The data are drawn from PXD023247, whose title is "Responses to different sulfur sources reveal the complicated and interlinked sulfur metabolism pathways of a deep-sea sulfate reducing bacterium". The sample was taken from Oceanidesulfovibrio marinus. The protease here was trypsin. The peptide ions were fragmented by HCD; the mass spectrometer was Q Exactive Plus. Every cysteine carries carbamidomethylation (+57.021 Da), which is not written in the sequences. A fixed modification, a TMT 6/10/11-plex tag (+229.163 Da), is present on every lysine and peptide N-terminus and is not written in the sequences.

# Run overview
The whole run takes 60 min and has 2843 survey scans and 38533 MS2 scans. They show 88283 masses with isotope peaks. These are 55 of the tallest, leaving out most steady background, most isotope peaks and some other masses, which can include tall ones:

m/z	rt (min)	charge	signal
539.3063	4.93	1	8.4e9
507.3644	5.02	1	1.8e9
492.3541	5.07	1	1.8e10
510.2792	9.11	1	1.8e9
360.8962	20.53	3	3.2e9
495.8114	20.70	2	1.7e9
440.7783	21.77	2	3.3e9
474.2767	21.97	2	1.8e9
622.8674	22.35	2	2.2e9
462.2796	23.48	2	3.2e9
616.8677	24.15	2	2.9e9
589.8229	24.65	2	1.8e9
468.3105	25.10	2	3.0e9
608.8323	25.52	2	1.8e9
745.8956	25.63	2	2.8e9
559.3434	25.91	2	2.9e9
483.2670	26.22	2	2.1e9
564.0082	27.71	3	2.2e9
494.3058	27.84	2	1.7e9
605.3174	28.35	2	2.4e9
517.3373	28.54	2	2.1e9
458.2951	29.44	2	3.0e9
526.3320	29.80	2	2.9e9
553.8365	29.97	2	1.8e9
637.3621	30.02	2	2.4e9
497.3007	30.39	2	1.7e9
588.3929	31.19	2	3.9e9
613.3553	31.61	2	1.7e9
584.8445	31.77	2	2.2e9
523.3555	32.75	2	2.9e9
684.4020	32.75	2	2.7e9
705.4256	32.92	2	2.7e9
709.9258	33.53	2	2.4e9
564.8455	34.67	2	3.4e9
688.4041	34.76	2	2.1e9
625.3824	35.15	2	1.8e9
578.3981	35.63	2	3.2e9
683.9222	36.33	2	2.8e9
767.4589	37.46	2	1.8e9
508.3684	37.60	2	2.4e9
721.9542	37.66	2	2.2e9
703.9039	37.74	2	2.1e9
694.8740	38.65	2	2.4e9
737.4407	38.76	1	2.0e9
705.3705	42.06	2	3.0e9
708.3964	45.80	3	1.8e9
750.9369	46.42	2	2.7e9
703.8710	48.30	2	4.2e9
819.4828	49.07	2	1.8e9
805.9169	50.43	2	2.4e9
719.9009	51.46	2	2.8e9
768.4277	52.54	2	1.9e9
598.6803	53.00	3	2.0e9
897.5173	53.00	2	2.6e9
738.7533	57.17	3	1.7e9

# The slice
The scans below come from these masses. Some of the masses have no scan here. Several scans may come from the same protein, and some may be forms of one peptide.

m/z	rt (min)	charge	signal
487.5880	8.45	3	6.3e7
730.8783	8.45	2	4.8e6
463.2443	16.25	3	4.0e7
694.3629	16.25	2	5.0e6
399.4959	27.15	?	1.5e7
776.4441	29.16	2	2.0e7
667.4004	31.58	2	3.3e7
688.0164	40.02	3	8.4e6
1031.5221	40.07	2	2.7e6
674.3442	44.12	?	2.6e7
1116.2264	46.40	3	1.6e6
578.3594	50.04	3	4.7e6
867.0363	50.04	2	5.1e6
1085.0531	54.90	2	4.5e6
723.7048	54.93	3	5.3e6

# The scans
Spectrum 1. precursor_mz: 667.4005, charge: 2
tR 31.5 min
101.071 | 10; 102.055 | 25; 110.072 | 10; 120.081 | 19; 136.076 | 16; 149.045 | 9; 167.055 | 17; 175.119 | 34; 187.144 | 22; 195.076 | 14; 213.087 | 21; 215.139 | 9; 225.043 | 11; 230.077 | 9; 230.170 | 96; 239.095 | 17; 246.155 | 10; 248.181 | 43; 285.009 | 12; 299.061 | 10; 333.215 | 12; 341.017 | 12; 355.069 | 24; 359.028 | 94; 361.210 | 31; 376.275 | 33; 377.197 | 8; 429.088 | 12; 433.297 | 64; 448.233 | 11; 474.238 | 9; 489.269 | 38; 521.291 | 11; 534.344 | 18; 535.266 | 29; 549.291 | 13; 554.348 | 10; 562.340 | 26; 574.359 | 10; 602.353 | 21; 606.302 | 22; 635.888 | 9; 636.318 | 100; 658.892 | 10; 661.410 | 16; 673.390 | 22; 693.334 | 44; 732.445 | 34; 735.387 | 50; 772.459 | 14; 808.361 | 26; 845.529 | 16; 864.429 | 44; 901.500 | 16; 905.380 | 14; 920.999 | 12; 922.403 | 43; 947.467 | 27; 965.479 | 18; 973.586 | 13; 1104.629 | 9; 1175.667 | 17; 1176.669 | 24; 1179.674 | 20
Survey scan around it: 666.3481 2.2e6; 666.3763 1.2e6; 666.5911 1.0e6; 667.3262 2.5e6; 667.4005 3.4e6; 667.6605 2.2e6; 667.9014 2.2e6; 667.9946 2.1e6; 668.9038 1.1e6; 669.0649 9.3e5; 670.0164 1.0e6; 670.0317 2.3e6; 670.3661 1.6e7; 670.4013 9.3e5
Assigned peaks: {"immonium Q": 101.071, "immonium E": 102.055, "cleaved tag": 230.170, "a1": 333.215, "b1": 361.210, "y1": 376.275, "y2": 433.297, "b2": 489.269, "y3": 562.340, "a3": 574.359, "b3": 602.353, "precursor-NH3^2+": 658.892, "y4": 661.410, "b4": 673.390, "y5": 732.445, "b5": 772.459, "y6": 845.529, "b6": 901.500, "y7": 973.586}
Hits:
- MQIAVEGK | secure

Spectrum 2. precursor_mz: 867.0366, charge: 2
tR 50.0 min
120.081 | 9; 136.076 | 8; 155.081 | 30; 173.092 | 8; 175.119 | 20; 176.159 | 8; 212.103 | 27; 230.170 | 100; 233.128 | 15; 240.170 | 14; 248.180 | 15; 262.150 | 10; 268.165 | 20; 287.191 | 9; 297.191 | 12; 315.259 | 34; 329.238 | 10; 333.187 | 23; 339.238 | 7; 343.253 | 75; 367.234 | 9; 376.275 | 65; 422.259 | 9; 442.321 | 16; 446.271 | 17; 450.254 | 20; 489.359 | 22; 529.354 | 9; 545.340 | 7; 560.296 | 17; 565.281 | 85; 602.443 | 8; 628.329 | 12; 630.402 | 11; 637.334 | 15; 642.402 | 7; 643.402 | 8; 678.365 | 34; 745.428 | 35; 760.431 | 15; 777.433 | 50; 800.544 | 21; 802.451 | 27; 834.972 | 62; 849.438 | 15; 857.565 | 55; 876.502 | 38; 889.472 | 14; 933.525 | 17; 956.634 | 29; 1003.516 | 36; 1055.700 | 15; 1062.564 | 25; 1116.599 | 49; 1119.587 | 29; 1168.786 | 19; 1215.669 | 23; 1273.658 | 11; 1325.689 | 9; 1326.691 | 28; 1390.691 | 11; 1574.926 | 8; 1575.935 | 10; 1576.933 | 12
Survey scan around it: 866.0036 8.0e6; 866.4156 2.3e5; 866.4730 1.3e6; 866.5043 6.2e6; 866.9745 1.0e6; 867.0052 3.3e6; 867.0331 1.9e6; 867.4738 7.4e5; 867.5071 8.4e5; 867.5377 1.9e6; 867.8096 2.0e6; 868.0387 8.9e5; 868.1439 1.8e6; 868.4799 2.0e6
Assigned peaks: {"immonium Y": 136.076, "cleaved tag": 230.170, "b1": 287.191, "y1": 376.275, "a2": 422.259, "b2": 450.254, "y2": 489.359, "b3": 565.281, "y3": 602.443, "b4": 678.365, "b5": 777.433, "y5": 800.544, "y6": 857.565, "b6": 876.502, "b7": 933.525, "y7": 956.634, "y8": 1055.700, "y9": 1168.786}
Hits:
- GYDIVVGPTILK | secure

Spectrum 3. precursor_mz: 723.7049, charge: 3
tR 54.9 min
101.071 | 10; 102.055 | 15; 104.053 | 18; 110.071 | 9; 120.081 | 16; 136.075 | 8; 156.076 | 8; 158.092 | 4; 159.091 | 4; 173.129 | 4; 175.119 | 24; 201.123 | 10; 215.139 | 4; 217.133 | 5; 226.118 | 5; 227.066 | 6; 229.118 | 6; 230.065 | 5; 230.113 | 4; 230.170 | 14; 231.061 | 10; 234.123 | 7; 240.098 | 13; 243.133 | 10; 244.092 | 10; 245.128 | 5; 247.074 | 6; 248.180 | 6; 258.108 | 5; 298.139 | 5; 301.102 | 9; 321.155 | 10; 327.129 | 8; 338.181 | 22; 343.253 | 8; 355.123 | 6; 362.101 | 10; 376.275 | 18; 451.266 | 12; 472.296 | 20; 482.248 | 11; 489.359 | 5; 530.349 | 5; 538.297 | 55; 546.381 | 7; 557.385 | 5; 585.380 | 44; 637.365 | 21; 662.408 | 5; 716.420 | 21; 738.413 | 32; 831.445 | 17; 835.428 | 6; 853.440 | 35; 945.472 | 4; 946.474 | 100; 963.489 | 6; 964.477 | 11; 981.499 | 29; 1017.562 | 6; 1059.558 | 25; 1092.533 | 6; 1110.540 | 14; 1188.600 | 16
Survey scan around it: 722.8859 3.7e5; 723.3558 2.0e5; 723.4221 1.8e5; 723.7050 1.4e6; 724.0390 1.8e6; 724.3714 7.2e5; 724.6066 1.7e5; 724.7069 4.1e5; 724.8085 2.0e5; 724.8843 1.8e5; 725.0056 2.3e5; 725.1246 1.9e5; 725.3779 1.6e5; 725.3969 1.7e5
Assigned peaks: {"immonium Q": 101.071, "immonium E": 102.055, "immonium M": 104.053, "immonium Y": 136.075, "y1-NH3": 158.092, "int(TV-CO)": 173.129, "y1": 175.119, "int(TV)": 201.123, "int(EI-CO)": 215.139, "int(DL)": 229.118, "int(EQ-CO)": 230.113, "cleaved tag": 230.170, "int(DD)": 231.061, "int(EQ-H2O)": 240.098, "int(EI)": 243.133, "int(QD)": 244.092, "int(MD)": 247.074, "int(EQ)": 258.108, "y2-NH3": 321.155, "y2": 338.181, "b1": 343.253, "int(MDD)": 362.101, "y3": 451.266, "b2": 472.296, "y8-H2O^2+": 482.248, "y4": 538.297, "a3": 557.385, "b3": 585.380, "y5": 637.365, "b4": 716.420, "y6": 738.413, "b5": 831.445, "y7-H2O": 835.428, "y7": 853.440, "b6": 946.474, "y8-H2O": 963.489, "y8-NH3": 964.477, "y8": 981.499, "b7": 1059.558, "y9-H2O": 1092.533, "y9": 1110.540, "b8": 1188.600}
Hits:
- LEIMDDLEQDTVSIYR | secure

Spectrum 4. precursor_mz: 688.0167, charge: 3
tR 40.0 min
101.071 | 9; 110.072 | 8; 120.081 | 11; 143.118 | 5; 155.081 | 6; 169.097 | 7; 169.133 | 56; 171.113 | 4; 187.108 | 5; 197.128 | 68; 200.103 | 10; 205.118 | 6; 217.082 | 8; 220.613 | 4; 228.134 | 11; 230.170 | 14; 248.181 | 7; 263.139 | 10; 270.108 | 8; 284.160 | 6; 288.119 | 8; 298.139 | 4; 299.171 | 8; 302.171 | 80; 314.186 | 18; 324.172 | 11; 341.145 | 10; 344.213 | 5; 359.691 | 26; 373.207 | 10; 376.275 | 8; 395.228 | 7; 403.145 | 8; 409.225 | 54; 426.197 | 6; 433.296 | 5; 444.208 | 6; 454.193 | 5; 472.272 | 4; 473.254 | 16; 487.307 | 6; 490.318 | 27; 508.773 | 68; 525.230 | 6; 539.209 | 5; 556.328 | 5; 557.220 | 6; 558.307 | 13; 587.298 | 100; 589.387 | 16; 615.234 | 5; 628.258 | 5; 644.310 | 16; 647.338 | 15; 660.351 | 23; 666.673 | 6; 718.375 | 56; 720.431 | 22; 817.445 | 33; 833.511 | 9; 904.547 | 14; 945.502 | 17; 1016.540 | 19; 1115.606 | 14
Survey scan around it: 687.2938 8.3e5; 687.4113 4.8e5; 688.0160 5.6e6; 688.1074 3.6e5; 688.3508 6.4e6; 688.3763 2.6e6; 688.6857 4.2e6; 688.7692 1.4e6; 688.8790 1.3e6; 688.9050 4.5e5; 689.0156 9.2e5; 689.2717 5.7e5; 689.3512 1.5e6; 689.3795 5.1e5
Assigned peaks: {"immonium Q": 101.071, "y2-H2O": 187.108, "y2": 205.118, "cleaved tag": 230.170, "int(SEA-H2O)": 270.108, "y3-H2O": 284.160, "int(SEA)": 288.119, "int(AVQ)": 299.171, "y3": 302.171, "y4": 373.207, "int(SEAD)": 403.145, "b3": 487.307, "b4": 647.338, "b5": 718.375, "b6": 817.445, "b7": 945.502, "b8": 1016.540, "b9": 1115.606}
Hits:
- SGLCAVQAVSEADATAPVS | secure

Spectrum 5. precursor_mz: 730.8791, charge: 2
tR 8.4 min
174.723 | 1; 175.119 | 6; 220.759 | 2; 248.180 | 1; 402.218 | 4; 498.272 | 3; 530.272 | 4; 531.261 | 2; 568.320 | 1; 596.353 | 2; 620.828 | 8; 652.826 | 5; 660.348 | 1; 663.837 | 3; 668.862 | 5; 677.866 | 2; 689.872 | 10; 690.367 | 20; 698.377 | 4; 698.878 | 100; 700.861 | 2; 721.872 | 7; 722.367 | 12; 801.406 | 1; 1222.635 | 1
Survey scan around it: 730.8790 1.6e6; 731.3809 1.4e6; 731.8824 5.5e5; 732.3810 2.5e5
Assigned peaks: {"y1": 175.119, "b2": 402.218, "y8-CH4SO^2+": 498.272, "y8^2+": 530.272, "b3": 531.261, "y5-CH4SO": 596.353, "y5": 660.348, "precursor-CH4SO^2+": 698.878, "precursor-H2O^2+": 721.872, "precursor-NH3^2+": 722.367, "b5": 801.406, "b9-CH4SO": 1222.635}
Hits:
- GDENRPM[+15.9949]LQR | probable

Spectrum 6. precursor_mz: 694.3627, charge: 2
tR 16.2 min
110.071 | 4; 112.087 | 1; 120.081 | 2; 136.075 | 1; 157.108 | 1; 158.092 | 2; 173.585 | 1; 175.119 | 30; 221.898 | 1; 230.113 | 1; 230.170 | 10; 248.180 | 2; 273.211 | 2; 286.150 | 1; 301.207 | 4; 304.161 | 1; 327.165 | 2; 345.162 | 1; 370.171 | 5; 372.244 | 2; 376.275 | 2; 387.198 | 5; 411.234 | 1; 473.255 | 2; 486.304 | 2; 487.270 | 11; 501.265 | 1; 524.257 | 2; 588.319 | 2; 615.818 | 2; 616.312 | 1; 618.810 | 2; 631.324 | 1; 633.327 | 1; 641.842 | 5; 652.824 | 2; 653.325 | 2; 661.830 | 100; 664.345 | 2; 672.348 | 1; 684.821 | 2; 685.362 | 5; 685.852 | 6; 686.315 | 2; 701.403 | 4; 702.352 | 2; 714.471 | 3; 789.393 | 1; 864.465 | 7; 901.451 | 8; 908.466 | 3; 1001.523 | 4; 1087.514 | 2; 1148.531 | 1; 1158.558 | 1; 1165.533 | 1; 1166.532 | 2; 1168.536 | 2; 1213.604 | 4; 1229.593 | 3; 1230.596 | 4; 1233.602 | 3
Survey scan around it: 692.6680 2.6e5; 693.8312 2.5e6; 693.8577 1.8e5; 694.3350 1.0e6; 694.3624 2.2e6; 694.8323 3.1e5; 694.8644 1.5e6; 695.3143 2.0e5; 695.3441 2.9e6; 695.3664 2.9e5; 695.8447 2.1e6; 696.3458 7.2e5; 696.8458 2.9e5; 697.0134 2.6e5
Assigned peaks: {"immonium H": 110.071, "immonium R-NH3": 112.087, "immonium Y": 136.075, "y1-H2O": 157.108, "y1-NH3": 158.092, "y1": 175.119, "cleaved tag": 230.170, "a1": 273.211, "b1": 301.207, "y3-NH3": 370.171, "b2": 372.244, "y3": 387.198, "b3": 487.270, "b7^2+": 501.265, "y4": 524.257, "b4": 588.319, "precursor-H2O^2+": 685.362, "precursor-NH3^2+": 685.852, "b5": 701.403, "b6": 864.465, "y7": 901.451, "b7": 1001.523, "y9": 1087.514, "b9": 1213.604}
Hits:
- AADTLYHPDR | secure

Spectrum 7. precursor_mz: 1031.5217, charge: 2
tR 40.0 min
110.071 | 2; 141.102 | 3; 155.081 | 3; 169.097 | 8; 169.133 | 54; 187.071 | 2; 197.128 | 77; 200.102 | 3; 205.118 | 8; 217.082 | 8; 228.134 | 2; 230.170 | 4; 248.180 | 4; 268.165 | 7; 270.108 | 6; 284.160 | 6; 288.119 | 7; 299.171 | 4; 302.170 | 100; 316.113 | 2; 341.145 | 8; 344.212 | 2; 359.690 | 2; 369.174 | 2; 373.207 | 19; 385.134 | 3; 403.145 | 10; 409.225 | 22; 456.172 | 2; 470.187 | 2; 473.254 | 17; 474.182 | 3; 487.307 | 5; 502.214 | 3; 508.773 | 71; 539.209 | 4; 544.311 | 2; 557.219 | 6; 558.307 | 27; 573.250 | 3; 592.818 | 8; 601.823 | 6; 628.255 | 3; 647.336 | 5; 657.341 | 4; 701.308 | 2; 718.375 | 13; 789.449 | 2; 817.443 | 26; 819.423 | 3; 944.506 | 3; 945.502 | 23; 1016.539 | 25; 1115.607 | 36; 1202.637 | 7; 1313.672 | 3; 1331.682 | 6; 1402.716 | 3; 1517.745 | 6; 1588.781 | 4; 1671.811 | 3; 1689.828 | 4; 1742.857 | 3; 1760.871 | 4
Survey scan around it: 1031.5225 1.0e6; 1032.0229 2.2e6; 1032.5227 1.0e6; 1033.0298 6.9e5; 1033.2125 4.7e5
The same neutral mass as scan 4, in a different charge state and at about the same time. Recurring here: that scan's b5, b6, b7, b8, b9, y2, y3 and y4.
Assigned peaks: {"int(AP-CO)": 141.102, "int(AP)": 169.097, "int(PV-CO)": 169.133, "int(AD)": 187.071, "int(PV)": 197.128, "int(QA)": 200.102, "y2": 205.118, "int(SE)": 217.082, "int(VQ)": 228.134, "cleaved tag": 230.170, "int(APV)": 268.165, "int(SEA-H2O)": 270.108, "y3-H2O": 284.160, "int(SEA)": 288.119, "int(AVQ)": 299.171, "y3": 302.170, "int(EAD)": 316.113, "y4": 373.207, "int(SEAD)": 403.145, "b3": 487.307, "b4": 647.336, "b5": 718.375, "a6": 789.449, "b6": 817.443, "b7": 945.502, "b8": 1016.539, "b9": 1115.607, "b10": 1202.637, "b11-H2O": 1313.672, "b11": 1331.682, "b12": 1402.716, "b13": 1517.745, "b14": 1588.781, "b15-H2O": 1671.811, "b15": 1689.828, "b16-H2O": 1742.857, "b16": 1760.871}
Hits:
- SGLCAVQAVSEADATAPVS | secure

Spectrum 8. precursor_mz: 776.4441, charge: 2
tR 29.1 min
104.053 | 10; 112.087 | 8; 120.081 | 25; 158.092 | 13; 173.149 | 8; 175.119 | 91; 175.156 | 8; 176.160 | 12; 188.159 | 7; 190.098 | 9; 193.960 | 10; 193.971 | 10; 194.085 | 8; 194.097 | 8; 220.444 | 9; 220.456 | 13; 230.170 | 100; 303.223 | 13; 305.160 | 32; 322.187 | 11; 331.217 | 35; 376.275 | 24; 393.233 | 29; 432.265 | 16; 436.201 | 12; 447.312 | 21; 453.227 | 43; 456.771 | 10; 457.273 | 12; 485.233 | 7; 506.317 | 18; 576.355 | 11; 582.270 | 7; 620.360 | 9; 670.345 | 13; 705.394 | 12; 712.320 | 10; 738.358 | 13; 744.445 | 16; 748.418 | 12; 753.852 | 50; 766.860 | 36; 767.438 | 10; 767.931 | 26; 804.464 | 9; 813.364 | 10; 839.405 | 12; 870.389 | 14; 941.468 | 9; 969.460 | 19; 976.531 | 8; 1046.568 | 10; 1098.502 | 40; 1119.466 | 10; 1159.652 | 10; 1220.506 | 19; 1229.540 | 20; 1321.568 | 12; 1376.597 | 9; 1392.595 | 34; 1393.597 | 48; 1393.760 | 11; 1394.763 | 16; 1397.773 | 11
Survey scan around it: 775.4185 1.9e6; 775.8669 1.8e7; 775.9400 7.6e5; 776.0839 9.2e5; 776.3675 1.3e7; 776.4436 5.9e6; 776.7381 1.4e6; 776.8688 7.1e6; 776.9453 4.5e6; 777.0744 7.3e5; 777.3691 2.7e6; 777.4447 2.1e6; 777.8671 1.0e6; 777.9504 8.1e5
Assigned peaks: {"cleaved tag": 230.170, "y1": 376.275, "b1": 393.233, "y2": 447.312, "b2": 506.317, "y3": 576.355, "b3": 620.360, "y4": 705.394, "b4": 748.418, "precursor-H2O^2+": 767.438, "precursor-NH3^2+": 767.931, "y5": 804.464, "b6": 976.531, "y7": 1046.568, "y8": 1159.652}
Hits:
- YLNQVEEAK | secure

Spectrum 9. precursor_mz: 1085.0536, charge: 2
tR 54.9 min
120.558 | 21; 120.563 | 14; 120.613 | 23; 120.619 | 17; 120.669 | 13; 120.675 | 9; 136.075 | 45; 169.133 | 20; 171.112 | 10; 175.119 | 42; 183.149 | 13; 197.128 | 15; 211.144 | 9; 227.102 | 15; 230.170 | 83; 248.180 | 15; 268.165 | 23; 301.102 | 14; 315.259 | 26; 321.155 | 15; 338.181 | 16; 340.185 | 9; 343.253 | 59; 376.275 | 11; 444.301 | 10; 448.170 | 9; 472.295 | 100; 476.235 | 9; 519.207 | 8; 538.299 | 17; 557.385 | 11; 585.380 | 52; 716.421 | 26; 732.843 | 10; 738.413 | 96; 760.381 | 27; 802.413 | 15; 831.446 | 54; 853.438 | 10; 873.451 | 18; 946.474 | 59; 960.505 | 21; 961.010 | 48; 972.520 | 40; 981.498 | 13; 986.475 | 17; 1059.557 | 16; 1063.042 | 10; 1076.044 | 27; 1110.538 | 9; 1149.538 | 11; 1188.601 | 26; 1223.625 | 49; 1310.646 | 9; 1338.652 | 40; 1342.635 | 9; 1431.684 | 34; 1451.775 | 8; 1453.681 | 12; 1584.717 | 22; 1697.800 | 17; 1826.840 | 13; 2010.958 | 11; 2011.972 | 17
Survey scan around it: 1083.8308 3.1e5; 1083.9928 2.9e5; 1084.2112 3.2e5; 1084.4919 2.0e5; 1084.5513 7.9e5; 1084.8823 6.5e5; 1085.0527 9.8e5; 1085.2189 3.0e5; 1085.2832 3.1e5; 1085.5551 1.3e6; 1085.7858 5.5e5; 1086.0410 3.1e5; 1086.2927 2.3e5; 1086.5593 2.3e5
Same neutral mass as scan 3, in a different charge state and at about the same time. The peaks in common include scan 3's b8, y1, y2, y4, y6, y7, y8 and y9.
Assigned peaks: {"immonium Y": 136.075, "y1": 175.119, "cleaved tag": 230.170, "a1": 315.259, "y2-NH3": 321.155, "y2": 338.181, "b1": 343.253, "a2": 444.301, "b2": 472.295, "y4": 538.299, "a3": 557.385, "b3": 585.380, "b4": 716.421, "y6": 738.413, "b5": 831.446, "y7": 853.438, "b6": 946.474, "y8": 981.498, "b7": 1059.557, "precursor-H2O^2+": 1076.044, "y9": 1110.538, "b8": 1188.601, "y10": 1223.625, "y11": 1338.652, "b10": 1431.684, "y12": 1453.681, "y13": 1584.717, "y14": 1697.800, "y15": 1826.840}
Hits:
- LEIMDDLEQDTVSIYR | secure

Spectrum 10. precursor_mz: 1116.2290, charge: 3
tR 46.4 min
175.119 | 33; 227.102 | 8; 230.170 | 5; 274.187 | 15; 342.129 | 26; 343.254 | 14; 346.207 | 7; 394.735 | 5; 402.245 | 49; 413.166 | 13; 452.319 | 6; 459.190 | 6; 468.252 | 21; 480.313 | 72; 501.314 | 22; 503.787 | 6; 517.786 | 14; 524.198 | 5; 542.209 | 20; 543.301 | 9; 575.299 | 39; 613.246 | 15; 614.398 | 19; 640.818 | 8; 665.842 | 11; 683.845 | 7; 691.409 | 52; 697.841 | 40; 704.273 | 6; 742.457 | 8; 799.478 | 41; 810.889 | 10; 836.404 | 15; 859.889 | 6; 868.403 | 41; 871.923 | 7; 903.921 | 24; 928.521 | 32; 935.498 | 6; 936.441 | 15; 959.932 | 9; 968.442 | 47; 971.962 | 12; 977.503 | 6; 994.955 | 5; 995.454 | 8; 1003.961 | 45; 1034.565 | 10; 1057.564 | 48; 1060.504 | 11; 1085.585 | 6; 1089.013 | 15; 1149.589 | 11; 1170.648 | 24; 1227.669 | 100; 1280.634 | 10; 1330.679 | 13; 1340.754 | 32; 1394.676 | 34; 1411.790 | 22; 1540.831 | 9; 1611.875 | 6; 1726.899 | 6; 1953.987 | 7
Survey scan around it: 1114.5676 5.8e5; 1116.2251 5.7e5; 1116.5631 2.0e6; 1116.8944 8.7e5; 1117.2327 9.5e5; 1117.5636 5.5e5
Assigned peaks: {"y1": 175.119, "int(PE)": 227.102, "cleaved tag": 230.170, "y2": 274.187, "int(PED)": 342.129, "b1": 343.254, "b4^2+": 346.207, "b5^2+": 394.735, "y3": 402.245, "int(PEDA)": 413.166, "a2": 452.319, "int(PM[+15.9949]VD)": 459.190, "b6^2+": 468.252, "b2": 480.313, "y4": 501.314, "b7^2+": 517.786, "int(PEDAE)": 542.209, "b8^2+": 575.299, "int(PEDAEA)": 613.246, "y5": 614.398, "b9^2+": 640.818, "b4": 691.409, "b10^2+": 697.841, "int(PM[+15.9949]VDMN)": 704.273, "y6": 742.457, "y7": 799.478, "b12^2+": 810.889, "b13-NH3^2+": 859.889, "b13^2+": 868.403, "b14^2+": 903.921, "y8": 928.521, "b6": 935.498, "b15-NH3^2+": 959.932, "b15^2+": 968.442, "b16-H2O^2+": 994.955, "b16-NH3^2+": 995.454, "b16^2+": 1003.961, "b7": 1034.565, "y9": 1057.564, "b17^2+": 1060.504, "b18^2+": 1089.013, "b8": 1149.589, "y10": 1170.648, "y11": 1227.669, "b9": 1280.634, "b10-CH4SO": 1330.679, "y12": 1340.754, "b10": 1394.676, "y13": 1411.790, "y14": 1540.831, "y15": 1611.875, "y16": 1726.899}
Hits:
- LHPNPM[+15.9949]VDMNPEDAEALGLEEGQLVQVR | secure

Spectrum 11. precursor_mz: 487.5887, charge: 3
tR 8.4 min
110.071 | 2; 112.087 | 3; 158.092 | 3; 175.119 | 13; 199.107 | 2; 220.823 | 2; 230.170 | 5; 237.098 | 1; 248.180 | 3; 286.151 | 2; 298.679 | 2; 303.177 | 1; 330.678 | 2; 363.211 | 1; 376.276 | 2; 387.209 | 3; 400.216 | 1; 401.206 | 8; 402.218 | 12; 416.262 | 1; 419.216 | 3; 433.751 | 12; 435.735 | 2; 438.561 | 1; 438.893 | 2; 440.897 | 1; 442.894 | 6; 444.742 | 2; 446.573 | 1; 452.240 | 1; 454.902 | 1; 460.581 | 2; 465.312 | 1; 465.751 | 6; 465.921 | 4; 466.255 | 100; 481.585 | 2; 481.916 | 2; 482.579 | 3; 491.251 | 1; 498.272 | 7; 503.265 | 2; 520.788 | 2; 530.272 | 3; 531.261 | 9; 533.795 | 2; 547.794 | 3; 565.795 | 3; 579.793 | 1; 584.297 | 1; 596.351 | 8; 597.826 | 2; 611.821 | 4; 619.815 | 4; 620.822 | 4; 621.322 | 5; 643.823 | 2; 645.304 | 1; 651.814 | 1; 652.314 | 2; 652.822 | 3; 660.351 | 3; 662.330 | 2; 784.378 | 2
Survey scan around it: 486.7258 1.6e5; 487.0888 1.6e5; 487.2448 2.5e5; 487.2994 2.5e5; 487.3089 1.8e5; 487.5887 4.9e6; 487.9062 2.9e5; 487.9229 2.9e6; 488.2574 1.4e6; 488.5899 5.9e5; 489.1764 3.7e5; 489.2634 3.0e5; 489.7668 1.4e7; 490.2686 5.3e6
Same neutral mass as scan 5, in a different charge state and at about the same time. The peaks in common include scan 5's b2, b3, y1, y5 and y8^2+.
Assigned peaks: {"immonium R-NH3": 112.087, "y1-NH3": 158.092, "y1": 175.119, "cleaved tag": 230.170, "y2-NH3": 286.151, "y5-CH4SO^2+": 298.679, "y2": 303.177, "y5^2+": 330.678, "y6-NH3^2+": 400.216, "b5^2+": 401.206, "b2": 402.218, "y3": 416.262, "y7-CH4SO^2+": 433.751, "y7^2+": 465.751, "precursor-CH4SO^3+": 466.255, "precursor-H2O^3+": 481.585, "precursor-NH3^3+": 481.916, "y8-CH4SO^2+": 498.272, "a3": 503.265, "y8^2+": 530.272, "b3": 531.261, "b8^2+": 579.793, "y5-CH4SO": 596.351, "b9^2+": 643.823, "b4": 645.304, "y5": 660.351, "b5-NH3": 784.378}
Hits:
- GDENRPM[+15.9949]LQR | secure

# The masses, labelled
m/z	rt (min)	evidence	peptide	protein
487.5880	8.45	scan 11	GDENRPM[+15.9949]LQR	thrS
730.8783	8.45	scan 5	GDENRPM[+15.9949]LQR	thrS
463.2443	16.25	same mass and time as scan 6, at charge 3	AADTLYHPDR	Dehydrogenase (A0ABX6NL14)
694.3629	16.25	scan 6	AADTLYHPDR	Dehydrogenase (A0ABX6NL14)
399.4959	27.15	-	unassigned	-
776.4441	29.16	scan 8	YLNQVEEAK	thrS
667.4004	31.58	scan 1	MQIAVEGK	thrS
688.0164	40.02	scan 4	SGLCAVQAVSEADATAPVS	Dehydrogenase (A0ABX6NL14)
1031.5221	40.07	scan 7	SGLCAVQAVSEADATAPVS	Dehydrogenase (A0ABX6NL14)
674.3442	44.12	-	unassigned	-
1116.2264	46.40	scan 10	LHPNPM[+15.9949]VDMNPEDAEALGLEEGQLVQVR	Dehydrogenase (A0ABX6NL14)
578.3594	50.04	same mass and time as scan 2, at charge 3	GYDIVVGPTILK	thrS
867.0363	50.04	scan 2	GYDIVVGPTILK	thrS
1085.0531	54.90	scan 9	LEIMDDLEQDTVSIYR	thrS
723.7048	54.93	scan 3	LEIMDDLEQDTVSIYR	thrS

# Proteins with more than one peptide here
- Scans 1, 2, 3, 5, 8, 9 and 11: 5 peptides of Threonine--tRNA ligase (thrS, A0ABX6NJM7). These scans cover residues 1-8, 157-172, 206-215, 230-238 and 288-299 of its 651 residues.
- Scans 4, 6, 7 and 10: 3 peptides of Dehydrogenase (E8L03_11100, A0ABX6NL14). These scans cover residues 48-57, 600-627 and 691-709 of its 709 residues.